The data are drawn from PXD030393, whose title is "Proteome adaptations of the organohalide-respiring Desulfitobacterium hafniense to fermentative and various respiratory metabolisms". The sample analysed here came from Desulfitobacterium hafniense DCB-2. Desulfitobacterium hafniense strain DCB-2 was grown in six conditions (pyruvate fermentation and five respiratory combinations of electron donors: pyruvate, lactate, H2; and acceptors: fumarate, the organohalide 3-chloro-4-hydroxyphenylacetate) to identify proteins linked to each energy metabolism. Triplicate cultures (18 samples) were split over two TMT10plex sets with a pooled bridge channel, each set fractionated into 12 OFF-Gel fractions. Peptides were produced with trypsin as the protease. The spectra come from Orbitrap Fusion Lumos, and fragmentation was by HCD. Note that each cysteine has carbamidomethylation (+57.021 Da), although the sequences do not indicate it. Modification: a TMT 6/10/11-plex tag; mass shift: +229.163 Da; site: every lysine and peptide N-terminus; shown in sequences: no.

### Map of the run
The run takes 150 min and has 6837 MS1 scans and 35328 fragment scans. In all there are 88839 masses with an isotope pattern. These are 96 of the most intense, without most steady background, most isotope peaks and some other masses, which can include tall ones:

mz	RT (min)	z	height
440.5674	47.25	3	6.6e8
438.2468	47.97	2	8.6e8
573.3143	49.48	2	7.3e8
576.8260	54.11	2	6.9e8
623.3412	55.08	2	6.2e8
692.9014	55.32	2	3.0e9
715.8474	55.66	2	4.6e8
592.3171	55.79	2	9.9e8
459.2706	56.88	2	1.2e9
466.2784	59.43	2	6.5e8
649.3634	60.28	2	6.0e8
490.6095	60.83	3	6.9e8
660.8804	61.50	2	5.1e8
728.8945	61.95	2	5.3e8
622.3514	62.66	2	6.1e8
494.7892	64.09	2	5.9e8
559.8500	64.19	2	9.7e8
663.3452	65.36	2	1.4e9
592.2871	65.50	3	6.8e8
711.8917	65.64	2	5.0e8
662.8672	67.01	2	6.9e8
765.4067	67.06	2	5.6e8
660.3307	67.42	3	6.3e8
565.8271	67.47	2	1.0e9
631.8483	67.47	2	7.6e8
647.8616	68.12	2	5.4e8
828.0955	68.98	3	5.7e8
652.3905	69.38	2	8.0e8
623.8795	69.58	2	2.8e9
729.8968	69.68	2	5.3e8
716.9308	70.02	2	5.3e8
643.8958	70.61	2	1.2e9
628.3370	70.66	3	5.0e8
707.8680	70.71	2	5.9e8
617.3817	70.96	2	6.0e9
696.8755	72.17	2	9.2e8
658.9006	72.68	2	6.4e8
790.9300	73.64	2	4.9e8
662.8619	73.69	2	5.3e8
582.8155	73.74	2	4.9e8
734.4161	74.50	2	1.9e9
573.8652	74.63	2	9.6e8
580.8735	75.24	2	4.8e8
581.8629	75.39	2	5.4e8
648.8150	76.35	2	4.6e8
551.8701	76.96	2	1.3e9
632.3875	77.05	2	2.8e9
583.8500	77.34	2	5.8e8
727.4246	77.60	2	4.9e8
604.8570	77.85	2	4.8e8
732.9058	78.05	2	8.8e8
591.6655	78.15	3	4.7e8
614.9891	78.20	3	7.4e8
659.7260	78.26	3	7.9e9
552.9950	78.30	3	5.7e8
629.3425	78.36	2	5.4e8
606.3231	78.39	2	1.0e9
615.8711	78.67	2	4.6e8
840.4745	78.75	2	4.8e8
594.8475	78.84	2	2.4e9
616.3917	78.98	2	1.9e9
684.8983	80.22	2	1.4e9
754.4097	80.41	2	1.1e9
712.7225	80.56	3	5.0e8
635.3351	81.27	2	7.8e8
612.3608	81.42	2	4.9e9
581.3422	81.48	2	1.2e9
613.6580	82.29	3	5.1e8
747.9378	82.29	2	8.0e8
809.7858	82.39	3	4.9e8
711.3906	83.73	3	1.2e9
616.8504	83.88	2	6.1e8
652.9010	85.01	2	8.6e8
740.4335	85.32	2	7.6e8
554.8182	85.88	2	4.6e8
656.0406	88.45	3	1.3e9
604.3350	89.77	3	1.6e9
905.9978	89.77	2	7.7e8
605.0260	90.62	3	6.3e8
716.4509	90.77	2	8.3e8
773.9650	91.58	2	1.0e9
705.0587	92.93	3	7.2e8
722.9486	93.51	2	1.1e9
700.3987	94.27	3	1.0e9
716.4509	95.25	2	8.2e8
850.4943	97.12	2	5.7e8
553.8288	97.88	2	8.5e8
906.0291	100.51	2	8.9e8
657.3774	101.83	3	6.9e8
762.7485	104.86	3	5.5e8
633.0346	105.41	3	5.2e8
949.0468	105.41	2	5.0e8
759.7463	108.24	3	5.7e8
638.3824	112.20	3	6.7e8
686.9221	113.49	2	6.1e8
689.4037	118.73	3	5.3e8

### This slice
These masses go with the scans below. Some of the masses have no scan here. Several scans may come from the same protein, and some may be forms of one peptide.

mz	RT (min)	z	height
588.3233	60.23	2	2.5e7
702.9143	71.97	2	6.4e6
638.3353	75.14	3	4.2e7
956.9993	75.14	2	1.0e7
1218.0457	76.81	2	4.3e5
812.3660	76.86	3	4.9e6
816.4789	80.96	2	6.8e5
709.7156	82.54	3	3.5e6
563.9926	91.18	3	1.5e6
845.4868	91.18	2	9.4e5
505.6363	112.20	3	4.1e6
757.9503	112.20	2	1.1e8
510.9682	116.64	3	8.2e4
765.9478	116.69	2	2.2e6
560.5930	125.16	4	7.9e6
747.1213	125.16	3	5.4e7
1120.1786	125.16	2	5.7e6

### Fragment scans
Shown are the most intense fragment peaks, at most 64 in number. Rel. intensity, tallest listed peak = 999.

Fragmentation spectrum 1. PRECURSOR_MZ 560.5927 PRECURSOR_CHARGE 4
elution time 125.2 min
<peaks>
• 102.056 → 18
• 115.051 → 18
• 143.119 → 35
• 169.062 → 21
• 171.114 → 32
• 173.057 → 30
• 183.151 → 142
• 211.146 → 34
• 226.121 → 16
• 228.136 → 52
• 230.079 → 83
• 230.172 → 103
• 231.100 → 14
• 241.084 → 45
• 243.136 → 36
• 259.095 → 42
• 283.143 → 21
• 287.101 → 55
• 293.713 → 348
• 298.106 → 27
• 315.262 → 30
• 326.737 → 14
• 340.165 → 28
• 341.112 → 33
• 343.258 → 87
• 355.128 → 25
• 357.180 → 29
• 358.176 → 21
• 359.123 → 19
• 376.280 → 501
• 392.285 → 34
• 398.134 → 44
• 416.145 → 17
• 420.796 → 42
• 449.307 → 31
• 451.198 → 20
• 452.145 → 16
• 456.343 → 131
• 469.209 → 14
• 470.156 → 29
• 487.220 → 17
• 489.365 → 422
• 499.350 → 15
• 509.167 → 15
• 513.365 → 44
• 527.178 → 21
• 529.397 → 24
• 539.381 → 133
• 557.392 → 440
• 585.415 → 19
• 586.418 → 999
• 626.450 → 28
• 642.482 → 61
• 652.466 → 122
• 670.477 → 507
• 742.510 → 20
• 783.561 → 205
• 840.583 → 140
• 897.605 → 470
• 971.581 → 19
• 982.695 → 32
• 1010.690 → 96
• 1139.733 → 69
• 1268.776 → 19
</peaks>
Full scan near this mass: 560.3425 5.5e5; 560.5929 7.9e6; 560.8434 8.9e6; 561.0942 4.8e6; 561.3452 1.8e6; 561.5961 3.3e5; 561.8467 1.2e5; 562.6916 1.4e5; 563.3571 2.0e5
Possible sequences:
* LLTILGGLEEGGDGVPLK - very strong
Assignments:
y1+: 376.280
y2+: 489.365
y3+: 586.418
y3++: 293.713
y5+: 742.510
y8+: 971.581
b1+: 343.258
b2+: 456.343
b3+: 557.392
b4+: 670.477
b5+: 783.561
b6+: 840.583
b7+: 897.605
b8+: 1010.690
b9+: 1139.733
b10+: 1268.776
b3-H2O+: 539.381
b4-H2O+: 652.466
a1+: 315.262
a3+: 529.397
a4+: 642.482
a8+: 982.695
int(GG): 115.051
int(LG-CO): 143.119
int(LG): 171.114
int(GD): 173.057
int(PL-CO): 183.151
int(PL): 211.146
int(LGG): 228.136
int(GGD): 230.079
int(EE-CO): 231.100
int(EE-H2O): 241.084
int(LE): 243.136
int(EE): 259.095
int(GGDG): 287.101
int(GGLE): 357.180
int(EGGD): 359.123
immonium E: 102.056
cleaved tag: 230.172

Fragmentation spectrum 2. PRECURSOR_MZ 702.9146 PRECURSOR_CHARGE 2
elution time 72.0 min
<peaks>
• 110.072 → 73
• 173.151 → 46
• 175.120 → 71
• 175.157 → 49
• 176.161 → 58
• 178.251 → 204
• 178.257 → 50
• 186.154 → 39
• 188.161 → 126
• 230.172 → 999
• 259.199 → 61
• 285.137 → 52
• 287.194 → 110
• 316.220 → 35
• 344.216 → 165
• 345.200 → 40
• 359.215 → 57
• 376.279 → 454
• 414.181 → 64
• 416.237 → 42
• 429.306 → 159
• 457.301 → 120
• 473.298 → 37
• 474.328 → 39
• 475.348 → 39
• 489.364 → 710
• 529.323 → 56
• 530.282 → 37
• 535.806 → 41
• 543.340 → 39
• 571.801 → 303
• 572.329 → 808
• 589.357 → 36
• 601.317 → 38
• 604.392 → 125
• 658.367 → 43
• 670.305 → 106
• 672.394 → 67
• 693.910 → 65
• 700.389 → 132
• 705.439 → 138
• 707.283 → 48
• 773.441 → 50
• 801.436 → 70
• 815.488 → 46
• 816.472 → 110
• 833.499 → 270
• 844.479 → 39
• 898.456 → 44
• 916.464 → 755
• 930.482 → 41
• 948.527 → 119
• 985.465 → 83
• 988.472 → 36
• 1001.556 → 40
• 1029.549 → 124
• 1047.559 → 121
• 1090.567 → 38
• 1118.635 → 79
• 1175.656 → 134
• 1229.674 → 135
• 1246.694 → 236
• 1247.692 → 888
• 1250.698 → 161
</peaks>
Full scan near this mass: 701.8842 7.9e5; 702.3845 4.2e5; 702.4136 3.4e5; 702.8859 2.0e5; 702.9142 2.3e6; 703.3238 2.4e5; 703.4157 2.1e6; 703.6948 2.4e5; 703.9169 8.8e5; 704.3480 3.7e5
Possible sequences:
* GGLDQTDLK - very strong
Assignments:
y1+: 376.279
y2+: 489.364
y3+: 604.392
y4+: 705.439
y5+: 833.499
y6+: 948.527
y8+: 1118.635
b1+: 287.194
b2+: 344.216
b3+: 457.301
b4+: 572.329
b5+: 700.389
b6+: 801.436
b7+: 916.464
b8+: 1029.549
y5-H2O+: 815.488
y5-NH3+: 816.472
b7-H2O+: 898.456
a1+: 259.199
a2+: 316.220
a3+: 429.306
a5+: 672.394
a6+: 773.441
a8+: 1001.556
precursor-H2O++: 693.910
cleaved tag: 230.172

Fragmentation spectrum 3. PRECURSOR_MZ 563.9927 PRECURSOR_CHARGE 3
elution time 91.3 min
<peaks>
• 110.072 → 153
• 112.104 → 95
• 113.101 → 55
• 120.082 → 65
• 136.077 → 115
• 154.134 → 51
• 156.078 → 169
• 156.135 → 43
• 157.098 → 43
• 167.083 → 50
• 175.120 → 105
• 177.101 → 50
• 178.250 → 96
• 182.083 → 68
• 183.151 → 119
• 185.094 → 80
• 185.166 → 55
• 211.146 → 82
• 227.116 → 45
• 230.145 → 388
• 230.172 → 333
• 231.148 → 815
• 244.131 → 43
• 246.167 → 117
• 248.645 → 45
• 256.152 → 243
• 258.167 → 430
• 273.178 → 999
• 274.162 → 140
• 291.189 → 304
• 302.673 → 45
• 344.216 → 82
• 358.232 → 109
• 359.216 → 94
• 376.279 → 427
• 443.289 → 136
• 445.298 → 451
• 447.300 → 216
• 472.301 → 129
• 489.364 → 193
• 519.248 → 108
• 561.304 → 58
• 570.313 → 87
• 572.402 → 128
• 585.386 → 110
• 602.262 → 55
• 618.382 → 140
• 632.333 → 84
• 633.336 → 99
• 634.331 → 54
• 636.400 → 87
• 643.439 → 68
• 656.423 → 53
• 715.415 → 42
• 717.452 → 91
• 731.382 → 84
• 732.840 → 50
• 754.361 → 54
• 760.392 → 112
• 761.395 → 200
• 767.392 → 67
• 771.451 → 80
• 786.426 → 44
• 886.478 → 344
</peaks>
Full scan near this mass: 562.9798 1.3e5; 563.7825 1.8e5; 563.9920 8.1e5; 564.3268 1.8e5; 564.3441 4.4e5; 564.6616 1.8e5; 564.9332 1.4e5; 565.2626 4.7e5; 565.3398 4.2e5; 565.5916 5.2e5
Possible sequences:
* ELLADDPAM(+15.99)LK - very strong
Assignments:
y1+: 376.279
y2+: 489.364
y3+: 636.400
b1+: 359.216
b2+: 472.301
b3+: 585.386
b4+: 656.423
b5+: 771.451
b6+: 886.478
y3-CH4SO+: 572.402
y4-CH4SO+: 643.439
cleaved tag: 230.172

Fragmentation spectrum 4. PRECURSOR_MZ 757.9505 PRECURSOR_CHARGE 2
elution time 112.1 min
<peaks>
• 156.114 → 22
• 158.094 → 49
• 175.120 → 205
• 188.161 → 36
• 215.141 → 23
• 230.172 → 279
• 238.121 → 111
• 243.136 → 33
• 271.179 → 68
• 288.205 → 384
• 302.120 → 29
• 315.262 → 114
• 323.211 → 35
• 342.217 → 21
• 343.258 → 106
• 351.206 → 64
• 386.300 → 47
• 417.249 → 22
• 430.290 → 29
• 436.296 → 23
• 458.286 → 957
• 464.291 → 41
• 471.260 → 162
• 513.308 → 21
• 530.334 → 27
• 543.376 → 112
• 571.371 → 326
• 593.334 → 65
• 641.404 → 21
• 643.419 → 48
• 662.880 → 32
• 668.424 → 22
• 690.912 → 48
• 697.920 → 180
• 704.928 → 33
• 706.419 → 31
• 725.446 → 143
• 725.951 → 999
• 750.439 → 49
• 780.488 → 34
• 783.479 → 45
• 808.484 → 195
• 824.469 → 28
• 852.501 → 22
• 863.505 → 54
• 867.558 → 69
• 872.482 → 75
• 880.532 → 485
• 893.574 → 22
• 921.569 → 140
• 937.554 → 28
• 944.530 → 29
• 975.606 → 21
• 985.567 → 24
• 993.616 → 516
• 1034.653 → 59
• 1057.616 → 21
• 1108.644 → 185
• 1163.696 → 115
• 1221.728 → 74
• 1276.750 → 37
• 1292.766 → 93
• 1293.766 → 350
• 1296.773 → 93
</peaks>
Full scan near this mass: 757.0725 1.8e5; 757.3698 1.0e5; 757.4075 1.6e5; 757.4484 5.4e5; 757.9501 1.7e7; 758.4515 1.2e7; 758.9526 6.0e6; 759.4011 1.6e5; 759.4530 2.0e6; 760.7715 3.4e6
Possible sequences:
* LDIPGM(+15.99)ILEIR - very strong
Assignments:
y1+: 175.120
y2+: 288.205
y3+: 417.249
y4+: 530.334
y5+: 643.419
y8+: 944.530
y9+: 1057.616
b1+: 343.258
b2+: 458.286
b3+: 571.371
b4+: 668.424
b5+: 725.446
b6+: 872.482
b7+: 985.567
y1-NH3+: 158.094
y2-NH3+: 271.179
y4-NH3+: 513.308
y7-CH4SO+: 783.479
y8-CH4SO+: 880.532
y9-CH4SO+: 993.616
y10-CH4SO+: 1108.644
b6-CH4SO+: 808.484
b7-CH4SO+: 921.569
b8-CH4SO+: 1034.653
b9-CH4SO+: 1163.696
a1+: 315.262
a2+: 430.290
a3+: 543.376
precursor-CH4SO++: 725.951
int(PGM(+15.99)): 302.120
cleaved tag: 230.172

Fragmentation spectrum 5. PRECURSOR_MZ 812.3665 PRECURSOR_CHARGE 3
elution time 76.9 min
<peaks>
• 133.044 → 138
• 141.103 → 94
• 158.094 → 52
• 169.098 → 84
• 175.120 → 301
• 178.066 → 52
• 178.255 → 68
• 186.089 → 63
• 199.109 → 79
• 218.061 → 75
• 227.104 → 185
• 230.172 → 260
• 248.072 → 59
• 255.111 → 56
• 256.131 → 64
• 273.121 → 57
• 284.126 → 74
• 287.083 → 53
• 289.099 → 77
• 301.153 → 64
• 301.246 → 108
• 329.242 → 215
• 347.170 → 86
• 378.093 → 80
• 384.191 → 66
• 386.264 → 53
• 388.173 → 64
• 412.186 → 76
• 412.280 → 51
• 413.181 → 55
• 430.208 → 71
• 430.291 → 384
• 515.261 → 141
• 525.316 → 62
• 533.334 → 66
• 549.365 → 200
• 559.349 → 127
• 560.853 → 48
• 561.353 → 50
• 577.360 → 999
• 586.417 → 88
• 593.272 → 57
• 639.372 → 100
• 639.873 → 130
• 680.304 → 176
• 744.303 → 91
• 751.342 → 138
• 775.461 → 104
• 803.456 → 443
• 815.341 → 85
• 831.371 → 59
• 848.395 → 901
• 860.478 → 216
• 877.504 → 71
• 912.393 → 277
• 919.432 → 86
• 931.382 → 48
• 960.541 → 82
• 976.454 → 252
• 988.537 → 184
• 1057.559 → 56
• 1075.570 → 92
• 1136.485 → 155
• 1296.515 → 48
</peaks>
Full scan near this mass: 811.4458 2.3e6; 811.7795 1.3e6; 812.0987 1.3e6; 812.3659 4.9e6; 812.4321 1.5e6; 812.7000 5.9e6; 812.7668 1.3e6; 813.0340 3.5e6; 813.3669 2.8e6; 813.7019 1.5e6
Possible sequences:
* VTFPEGQSCCGAPASYM(+15.99)GDR - very strong
Assignments:
y1+: 175.120
y3+: 347.170
y6+: 744.303
y7+: 815.341
y8+: 912.393
b1+: 329.242
b2+: 430.291
b3+: 577.360
b5+: 803.456
b6+: 860.478
b7+: 988.537
b8+: 1075.570
y1-NH3+: 158.094
y2-NH3+: 273.121
y4-CH4SO+: 430.208
y5-CH4SO+: 593.272
y6-CH4SO+: 680.304
y7-CH4SO+: 751.342
y8-CH4SO+: 848.395
y9-CH4SO+: 919.432
y10-CH4SO+: 976.454
y11-CH4SO+: 1136.485
y12-CH4SO+: 1296.515
b2-H2O+: 412.280
b3-H2O+: 559.349
b8-H2O+: 1057.559
a1+: 301.246
a3+: 549.365
a5+: 775.461
a7+: 960.541
int(AP-CO): 141.103
int(AP): 169.098
int(GQ): 186.089
int(PE-CO): 199.109
int(CG): 218.061
int(PE): 227.104
int(SC): 248.072
int(PAS): 256.131
int(PEG): 284.126
int(CGA): 289.099
int(CCG): 378.093
int(PEGQ): 412.186
immonium C(cam): 133.044
cleaved tag: 230.172

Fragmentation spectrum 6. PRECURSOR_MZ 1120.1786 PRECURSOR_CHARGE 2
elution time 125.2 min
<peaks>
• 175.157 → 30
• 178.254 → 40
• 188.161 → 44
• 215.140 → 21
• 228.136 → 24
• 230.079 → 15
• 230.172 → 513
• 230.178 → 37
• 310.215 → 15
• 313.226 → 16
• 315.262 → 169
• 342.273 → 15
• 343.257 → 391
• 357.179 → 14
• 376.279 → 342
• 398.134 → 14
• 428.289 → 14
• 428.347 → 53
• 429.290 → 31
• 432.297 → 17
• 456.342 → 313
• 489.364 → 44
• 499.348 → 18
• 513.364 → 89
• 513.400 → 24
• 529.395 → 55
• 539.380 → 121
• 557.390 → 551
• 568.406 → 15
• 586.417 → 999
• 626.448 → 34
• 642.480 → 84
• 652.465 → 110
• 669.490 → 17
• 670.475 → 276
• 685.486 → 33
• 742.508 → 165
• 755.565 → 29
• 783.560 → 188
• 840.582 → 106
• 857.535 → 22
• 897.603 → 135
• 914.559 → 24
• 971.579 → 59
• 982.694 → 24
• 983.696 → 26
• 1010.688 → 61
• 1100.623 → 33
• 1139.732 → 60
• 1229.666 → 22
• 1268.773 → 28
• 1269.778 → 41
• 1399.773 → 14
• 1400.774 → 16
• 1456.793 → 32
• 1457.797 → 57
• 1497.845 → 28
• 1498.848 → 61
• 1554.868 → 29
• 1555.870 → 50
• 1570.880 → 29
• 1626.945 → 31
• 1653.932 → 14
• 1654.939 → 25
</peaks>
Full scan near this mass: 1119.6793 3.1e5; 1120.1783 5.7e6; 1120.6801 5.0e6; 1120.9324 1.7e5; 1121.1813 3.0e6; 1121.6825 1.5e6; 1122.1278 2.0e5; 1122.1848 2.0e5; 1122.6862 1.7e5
Same neutral mass as scan 1, in a different charge state and at about the same time. Shared peaks include scan 1's b8+, b9+, b10+, y1+, y2+, y3+, y5+ and y8+.
Possible sequences:
* LLTILGGLEEGGDGVPLK - very strong
Assignments:
y1+: 376.279
y2+: 489.364
y3+: 586.417
y4+: 685.486
y5+: 742.508
y6+: 857.535
y7+: 914.559
y8+: 971.579
y9+: 1100.623
y10+: 1229.666
y12+: 1399.773
y13+: 1456.793
b1+: 343.257
b2+: 456.342
b3+: 557.390
b4+: 670.475
b5+: 783.560
b6+: 840.582
b7+: 897.603
b8+: 1010.688
b9+: 1139.732
b10+: 1268.773
b13+: 1497.845
b14+: 1554.868
b15+: 1653.932
y3-H2O+: 568.406
b3-H2O+: 539.380
b4-H2O+: 652.465
a1+: 315.262
a2+: 428.347
a3+: 529.395
a4+: 642.480
a5+: 755.565
a8+: 982.694
int(LT): 215.140
int(LGG): 228.136
int(GGD): 230.079
int(VPL): 310.215
int(GGLE): 357.179
cleaved tag: 230.172
a8+ iso1: 983.696
b10+ iso1: 1269.778
y12+ iso1: 1400.774
b14+ iso1: 1555.870
b15+ iso1: 1654.939

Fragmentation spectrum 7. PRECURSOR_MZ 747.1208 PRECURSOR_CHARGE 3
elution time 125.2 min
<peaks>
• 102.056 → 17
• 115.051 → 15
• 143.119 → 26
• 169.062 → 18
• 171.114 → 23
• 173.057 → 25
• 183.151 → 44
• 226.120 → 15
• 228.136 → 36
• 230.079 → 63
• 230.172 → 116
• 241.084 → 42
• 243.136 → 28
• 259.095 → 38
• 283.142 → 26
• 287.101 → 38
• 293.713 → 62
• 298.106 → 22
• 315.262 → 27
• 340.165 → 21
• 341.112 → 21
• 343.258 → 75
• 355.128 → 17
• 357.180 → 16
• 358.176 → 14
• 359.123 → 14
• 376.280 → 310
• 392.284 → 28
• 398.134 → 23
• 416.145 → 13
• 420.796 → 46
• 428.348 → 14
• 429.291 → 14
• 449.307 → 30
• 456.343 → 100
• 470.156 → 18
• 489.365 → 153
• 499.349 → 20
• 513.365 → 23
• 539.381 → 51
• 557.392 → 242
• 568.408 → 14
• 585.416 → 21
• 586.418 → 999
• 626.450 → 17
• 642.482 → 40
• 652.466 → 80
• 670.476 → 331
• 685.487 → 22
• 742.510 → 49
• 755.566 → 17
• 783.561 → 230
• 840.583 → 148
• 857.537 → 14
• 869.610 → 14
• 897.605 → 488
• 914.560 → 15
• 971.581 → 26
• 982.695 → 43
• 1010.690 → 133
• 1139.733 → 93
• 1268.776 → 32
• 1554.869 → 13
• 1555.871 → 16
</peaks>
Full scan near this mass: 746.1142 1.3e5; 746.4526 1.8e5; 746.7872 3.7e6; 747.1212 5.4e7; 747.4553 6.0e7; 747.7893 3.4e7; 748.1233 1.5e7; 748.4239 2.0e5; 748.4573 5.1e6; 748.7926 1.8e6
The same neutral mass as scan 1, in a different charge state and at about the same time. The peaks in common include that scan's b9+, b10+, y1+, y2+, y3+, y3++, y5+ and y8+.
Possible sequences:
* LLTILGGLEEGGDGVPLK - very strong
Assignments:
y1+: 376.280
y2+: 489.365
y3+: 586.418
y3++: 293.713
y4+: 685.487
y5+: 742.510
y6+: 857.537
y7+: 914.560
y8+: 971.581
b1+: 343.258
b2+: 456.343
b3+: 557.392
b4+: 670.476
b5+: 783.561
b6+: 840.583
b7+: 897.605
b8+: 1010.690
b9+: 1139.733
b10+: 1268.776
b14+: 1554.869
y3-H2O+: 568.408
b3-H2O+: 539.381
b4-H2O+: 652.466
a1+: 315.262
a2+: 428.348
a4+: 642.482
a5+: 755.566
a7+: 869.610
a8+: 982.695
int(GG): 115.051
int(LG-CO): 143.119
int(LG): 171.114
int(GD): 173.057
int(LGG): 228.136
int(GGD): 230.079
int(EE-H2O): 241.084
int(LE): 243.136
int(EE): 259.095
int(GGDG): 287.101
int(GGLE): 357.180
int(EGGD): 359.123
immonium E: 102.056
cleaved tag: 230.172
b14+ iso1: 1555.871

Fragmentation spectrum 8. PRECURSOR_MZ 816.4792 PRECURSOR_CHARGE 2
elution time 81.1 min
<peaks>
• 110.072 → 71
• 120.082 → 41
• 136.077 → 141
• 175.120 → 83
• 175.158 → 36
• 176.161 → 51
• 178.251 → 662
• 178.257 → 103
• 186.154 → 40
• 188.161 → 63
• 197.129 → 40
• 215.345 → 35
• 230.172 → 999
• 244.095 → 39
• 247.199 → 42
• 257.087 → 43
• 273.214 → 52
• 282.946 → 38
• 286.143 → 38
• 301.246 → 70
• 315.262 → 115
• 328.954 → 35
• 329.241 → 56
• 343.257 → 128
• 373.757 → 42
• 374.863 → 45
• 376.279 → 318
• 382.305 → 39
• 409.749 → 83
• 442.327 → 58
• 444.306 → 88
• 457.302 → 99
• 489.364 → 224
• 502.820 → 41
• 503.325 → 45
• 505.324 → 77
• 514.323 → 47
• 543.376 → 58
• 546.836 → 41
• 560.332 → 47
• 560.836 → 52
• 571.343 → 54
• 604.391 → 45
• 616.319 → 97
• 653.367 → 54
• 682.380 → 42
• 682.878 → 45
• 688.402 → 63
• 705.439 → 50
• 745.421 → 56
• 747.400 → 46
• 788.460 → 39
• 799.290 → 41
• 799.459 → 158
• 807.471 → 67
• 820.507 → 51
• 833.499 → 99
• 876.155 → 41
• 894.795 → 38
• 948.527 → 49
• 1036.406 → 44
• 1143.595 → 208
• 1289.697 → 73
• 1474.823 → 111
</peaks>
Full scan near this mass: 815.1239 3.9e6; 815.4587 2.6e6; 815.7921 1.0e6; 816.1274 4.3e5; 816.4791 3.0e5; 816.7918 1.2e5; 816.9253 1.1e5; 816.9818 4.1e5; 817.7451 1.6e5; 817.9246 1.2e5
Against scan 2, this peptide measures about 227.13 Da heavier. Shared peaks include scan 2's y1+, y2+, y3+, y4+, y5+ and y6+. Moved by the same mass: that scan's b1+ to 514.323 (b3+ here), b2+ to 571.343 (b4+ here), b4+ to 799.459 (b6+ here), b7+ to 1143.595 (b9+ here).
Possible sequences:
* INGGLDQTDLK - very strong
Assignments:
y1+: 376.279
y2+: 489.364
y3+: 604.391
y4+: 705.439
y5+: 833.499
y6+: 948.527
y10+: 1289.697
b1+: 343.257
b2+: 457.302
b3+: 514.323
b4+: 571.343
b6+: 799.459
b9+: 1143.595
a1+: 315.262
precursor-H2O++: 807.471
int(GLD): 286.143
cleaved tag: 230.172

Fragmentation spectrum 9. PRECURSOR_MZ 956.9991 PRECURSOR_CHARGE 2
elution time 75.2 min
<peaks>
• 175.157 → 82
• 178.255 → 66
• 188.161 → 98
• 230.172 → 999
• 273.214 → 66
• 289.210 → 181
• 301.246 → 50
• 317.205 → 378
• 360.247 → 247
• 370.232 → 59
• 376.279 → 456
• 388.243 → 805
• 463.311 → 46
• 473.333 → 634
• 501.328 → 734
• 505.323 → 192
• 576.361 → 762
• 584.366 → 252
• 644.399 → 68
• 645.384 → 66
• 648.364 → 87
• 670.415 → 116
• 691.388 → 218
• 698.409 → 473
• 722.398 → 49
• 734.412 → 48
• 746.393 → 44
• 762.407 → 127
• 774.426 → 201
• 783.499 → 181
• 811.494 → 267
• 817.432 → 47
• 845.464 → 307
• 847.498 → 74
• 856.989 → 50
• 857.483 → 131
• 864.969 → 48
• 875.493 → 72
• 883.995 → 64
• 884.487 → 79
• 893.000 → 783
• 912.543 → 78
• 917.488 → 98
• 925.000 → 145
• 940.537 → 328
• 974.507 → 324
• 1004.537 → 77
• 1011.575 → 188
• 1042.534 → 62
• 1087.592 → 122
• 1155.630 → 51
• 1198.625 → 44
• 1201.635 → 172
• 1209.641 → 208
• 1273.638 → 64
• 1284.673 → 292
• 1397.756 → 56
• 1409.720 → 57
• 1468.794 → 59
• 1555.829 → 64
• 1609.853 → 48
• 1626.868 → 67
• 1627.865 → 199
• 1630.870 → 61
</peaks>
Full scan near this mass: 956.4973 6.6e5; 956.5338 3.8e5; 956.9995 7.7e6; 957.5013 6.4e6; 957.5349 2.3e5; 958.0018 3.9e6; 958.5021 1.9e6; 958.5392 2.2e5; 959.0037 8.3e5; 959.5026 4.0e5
Possible sequences:
* SAIM(+15.99)NIEAM(+15.99)DAEK - very strong
Assignments:
y1+: 376.279
y2+: 505.323
y3+: 576.361
y4+: 691.388
b1+: 317.205
b2+: 388.243
b3+: 501.328
b4+: 648.364
b5+: 762.407
b6+: 875.493
b7+: 1004.537
y5-CH4SO+: 774.426
y6-CH4SO+: 845.464
y7-CH4SO+: 974.507
y8-CH4SO+: 1087.592
y9-CH4SO+: 1201.635
b2-H2O+: 370.232
b4-CH4SO+: 584.366
b5-CH4SO+: 698.409
b6-CH4SO+: 811.494
b6-H2O+: 857.483
b7-CH4SO+: 940.537
b8-CH4SO+: 1011.575
b10-CH4SO+: 1273.638
a1+: 289.210
a2+: 360.247
a3+: 473.333
a5+: 734.412
a6+: 847.498
precursor-CH4SO++: 925.000
cleaved tag: 230.172

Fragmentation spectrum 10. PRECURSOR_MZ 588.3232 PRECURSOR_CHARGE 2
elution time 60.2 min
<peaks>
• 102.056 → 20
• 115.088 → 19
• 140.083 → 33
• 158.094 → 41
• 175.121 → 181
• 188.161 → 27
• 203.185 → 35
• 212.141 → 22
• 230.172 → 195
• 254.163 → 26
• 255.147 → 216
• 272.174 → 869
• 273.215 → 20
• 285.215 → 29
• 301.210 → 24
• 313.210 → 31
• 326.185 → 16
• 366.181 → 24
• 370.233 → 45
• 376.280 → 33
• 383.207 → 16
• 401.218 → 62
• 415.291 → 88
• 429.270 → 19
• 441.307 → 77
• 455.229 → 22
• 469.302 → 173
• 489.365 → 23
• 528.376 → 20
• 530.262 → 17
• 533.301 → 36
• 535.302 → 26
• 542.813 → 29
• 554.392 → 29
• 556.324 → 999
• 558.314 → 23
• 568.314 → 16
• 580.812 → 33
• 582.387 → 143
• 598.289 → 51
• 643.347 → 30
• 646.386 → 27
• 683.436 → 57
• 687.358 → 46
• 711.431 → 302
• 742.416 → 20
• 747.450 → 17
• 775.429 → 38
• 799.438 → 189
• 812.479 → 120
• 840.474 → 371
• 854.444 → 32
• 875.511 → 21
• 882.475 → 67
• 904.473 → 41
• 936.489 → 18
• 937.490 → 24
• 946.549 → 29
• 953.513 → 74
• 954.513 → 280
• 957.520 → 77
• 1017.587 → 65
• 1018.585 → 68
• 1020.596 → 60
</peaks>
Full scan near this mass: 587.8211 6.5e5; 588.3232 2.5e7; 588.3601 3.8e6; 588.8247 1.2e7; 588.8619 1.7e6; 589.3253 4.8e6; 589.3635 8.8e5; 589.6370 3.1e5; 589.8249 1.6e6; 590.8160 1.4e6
Possible sequences:
* M(+15.99)GVIEEPR - very strong
Assignments:
y1+: 175.121
y2+: 272.174
y3+: 401.218
y4+: 530.262
y5+: 643.347
y6+: 742.416
y7+: 799.438
b3+: 533.301
b4+: 646.386
b5+: 775.429
b6+: 904.473
y1-NH3+: 158.094
y2-H2O+: 254.163
y2-NH3+: 255.147
y3-H2O+: 383.207
b2-CH4SO+: 370.233
b3-CH4SO+: 469.302
b4-CH4SO+: 582.387
b5-CH4SO+: 711.431
b6-CH4SO+: 840.474
precursor-CH4SO++: 556.324
immonium E: 102.056
cleaved tag: 230.172

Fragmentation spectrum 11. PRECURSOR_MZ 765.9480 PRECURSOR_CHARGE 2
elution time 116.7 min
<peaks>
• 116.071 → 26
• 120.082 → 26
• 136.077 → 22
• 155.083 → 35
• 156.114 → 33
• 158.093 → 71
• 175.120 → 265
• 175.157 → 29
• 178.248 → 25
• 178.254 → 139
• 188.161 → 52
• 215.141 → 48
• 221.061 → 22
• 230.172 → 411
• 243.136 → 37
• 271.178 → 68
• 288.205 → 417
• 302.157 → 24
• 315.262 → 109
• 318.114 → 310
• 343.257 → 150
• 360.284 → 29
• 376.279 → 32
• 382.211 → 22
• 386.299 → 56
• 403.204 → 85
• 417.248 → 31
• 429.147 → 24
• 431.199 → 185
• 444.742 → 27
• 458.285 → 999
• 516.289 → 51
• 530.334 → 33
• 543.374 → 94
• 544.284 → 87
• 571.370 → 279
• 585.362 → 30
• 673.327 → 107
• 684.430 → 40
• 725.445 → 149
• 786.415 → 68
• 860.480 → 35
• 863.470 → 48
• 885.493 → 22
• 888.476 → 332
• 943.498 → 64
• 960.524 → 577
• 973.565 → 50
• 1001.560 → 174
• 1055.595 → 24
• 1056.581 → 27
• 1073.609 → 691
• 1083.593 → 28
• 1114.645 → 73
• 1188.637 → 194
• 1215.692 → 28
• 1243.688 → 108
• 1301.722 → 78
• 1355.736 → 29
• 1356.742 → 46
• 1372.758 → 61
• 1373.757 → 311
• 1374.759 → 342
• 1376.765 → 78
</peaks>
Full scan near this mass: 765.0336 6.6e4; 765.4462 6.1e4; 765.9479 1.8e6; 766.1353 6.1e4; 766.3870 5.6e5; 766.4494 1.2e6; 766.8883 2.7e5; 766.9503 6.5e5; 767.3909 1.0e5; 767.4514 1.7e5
Against scan 4, this peptide measures about 15.99 Da heavier. Shared peaks include scan 4's b1+, b2+, b3+, b5+, y1+, y2+, y3+ and y4+. Moved by the same mass: that scan's b6+ to 888.476, b7+ to 1001.560, y8+ to 960.524, y9+ to 1073.609.
Possible sequences:
* LDIPGM(+31.99)ILEIR - strong
Assignments:
y1+: 175.120
y2+: 288.205
y3+: 417.248
y4+: 530.334
y7+: 863.470
y8+: 960.524
y9+: 1073.609
y10+: 1188.637
b1+: 343.257
b2+: 458.285
b3+: 571.370
b5+: 725.445
b6+: 888.476
b7+: 1001.560
b8+: 1114.645
b9+: 1243.688
y1-NH3+: 158.093
y2-NH3+: 271.178
y8-NH3+: 943.498
y9-H2O+: 1055.595
y9-NH3+: 1056.581
a1+: 315.262
a3+: 543.374
a6+: 860.480
a7+: 973.565
a9+: 1215.692
int(PG): 155.083
int(LE-CO): 215.141
int(GM(+31.99)): 221.061
int(LE): 243.136
int(PGM(+31.99)): 318.114
int(IPGM(+31.99)): 431.199
int(PGM(+31.99)IL): 544.284
int(PGM(+31.99)ILE): 673.327
cleaved tag: 230.172

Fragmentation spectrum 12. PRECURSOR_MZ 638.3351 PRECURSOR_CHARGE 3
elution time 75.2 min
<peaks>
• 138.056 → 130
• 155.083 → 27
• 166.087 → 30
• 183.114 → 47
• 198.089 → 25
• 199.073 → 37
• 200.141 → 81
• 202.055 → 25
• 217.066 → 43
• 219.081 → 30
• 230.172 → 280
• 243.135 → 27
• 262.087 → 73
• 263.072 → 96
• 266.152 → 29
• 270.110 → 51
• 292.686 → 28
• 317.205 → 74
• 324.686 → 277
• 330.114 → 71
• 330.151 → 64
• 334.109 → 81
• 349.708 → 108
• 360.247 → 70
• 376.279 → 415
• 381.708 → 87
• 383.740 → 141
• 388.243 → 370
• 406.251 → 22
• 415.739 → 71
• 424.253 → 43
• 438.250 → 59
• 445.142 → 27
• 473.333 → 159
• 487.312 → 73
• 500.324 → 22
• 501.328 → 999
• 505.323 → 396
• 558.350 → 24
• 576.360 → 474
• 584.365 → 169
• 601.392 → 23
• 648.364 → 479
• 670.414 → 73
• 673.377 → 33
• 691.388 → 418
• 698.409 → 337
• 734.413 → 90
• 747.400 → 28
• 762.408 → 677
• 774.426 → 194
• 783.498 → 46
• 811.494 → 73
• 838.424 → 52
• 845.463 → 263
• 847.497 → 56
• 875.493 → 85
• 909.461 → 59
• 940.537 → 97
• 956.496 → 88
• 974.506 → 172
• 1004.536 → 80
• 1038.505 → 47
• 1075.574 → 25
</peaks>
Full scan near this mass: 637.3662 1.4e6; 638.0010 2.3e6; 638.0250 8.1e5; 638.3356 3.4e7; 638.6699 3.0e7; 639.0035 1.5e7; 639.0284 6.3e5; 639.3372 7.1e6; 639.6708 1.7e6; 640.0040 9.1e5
The same neutral mass as scan 9, at another charge and at about the same time. The peaks in common include scan 9's b4+, b5+, b6+, b7+, y1+, y2+, y3+ and y4+.
Possible sequences:
* SAIM(+15.99)NIEAM(+15.99)DAEK - very strong
Assignments:
y1+: 376.279
y2+: 505.323
y3+: 576.360
y4+: 691.388
y5+: 838.424
y6+: 909.461
y7+: 1038.505
b1+: 317.205
b2+: 388.243
b3+: 501.328
b4+: 648.364
b5+: 762.408
b6+: 875.493
b7+: 1004.536
b8+: 1075.574
y2-H2O+: 487.312
y3-H2O+: 558.350
y4-H2O+: 673.377
y5-CH4SO+: 774.426
y6-CH4SO+: 845.463
y7-CH4SO+: 974.506
b4-CH4SO+: 584.365
b5-CH4SO+: 698.409
b6-CH4SO+: 811.494
b7-CH4SO+: 940.537
a2+: 360.247
a3+: 473.333
a5+: 734.413
a6+: 847.497
int(AM(+15.99)): 219.081
int(IE): 243.135
int(M(+15.99)N): 262.087
int(M(+15.99)D): 263.072
int(AM(+15.99)D): 334.109
cleaved tag: 230.172

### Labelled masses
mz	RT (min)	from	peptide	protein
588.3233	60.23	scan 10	M(+15.99)GVIEEPR	4Fe-4S ferredoxin-type domain-containing protein (B8G045)
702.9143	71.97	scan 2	GGLDQTDLK	4Fe-4S ferredoxin-type domain-containing protein (B8G045)
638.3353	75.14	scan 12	SAIM(+15.99)NIEAM(+15.99)DAEK	4Fe-4S ferredoxin-type domain-containing protein (B8G045)
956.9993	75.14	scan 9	SAIM(+15.99)NIEAM(+15.99)DAEK	4Fe-4S ferredoxin-type domain-containing protein (B8G045)
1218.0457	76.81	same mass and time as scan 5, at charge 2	VTFPEGQSCCGAPASYM(+15.99)GDR	4Fe-4S ferredoxin-type domain-containing protein (B8G045)
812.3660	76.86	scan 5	VTFPEGQSCCGAPASYM(+15.99)GDR	4Fe-4S ferredoxin-type domain-containing protein (B8G045)
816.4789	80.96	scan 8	INGGLDQTDLK	4Fe-4S ferredoxin-type domain-containing protein (B8G045)
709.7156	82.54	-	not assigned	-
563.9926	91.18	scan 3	ELLADDPAM(+15.99)LK	4Fe-4S ferredoxin-type domain-containing protein (B8G045)
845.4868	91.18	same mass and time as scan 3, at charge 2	ELLADDPAM(+15.99)LK	4Fe-4S ferredoxin-type domain-containing protein (B8G045)
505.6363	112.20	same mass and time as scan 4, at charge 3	LDIPGM(+15.99)ILEIR	4Fe-4S ferredoxin-type domain-containing protein (B8G045)
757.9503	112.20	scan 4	LDIPGM(+15.99)ILEIR	4Fe-4S ferredoxin-type domain-containing protein (B8G045)
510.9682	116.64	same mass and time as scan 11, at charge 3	LDIPGM(+31.99)ILEIR	4Fe-4S ferredoxin-type domain-containing protein (B8G045)
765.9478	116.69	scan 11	LDIPGM(+31.99)ILEIR	4Fe-4S ferredoxin-type domain-containing protein (B8G045)
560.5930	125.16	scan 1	LLTILGGLEEGGDGVPLK	4Fe-4S ferredoxin-type domain-containing protein (B8G045)
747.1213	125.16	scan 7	LLTILGGLEEGGDGVPLK	4Fe-4S ferredoxin-type domain-containing protein (B8G045)
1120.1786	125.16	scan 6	LLTILGGLEEGGDGVPLK	4Fe-4S ferredoxin-type domain-containing protein (B8G045)

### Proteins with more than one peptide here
- Scans 1, 2, 3, 4, 5, 6, 7, 8, 9, 10, 11 and 12: 8 peptides of 4Fe-4S ferredoxin-type domain-containing protein (Dhaf_3083, B8G045). These scans cover residues 375-385, 504-523, 529-541, 562-572, 587-604, 617-624 and 689-699 of its 717 residues.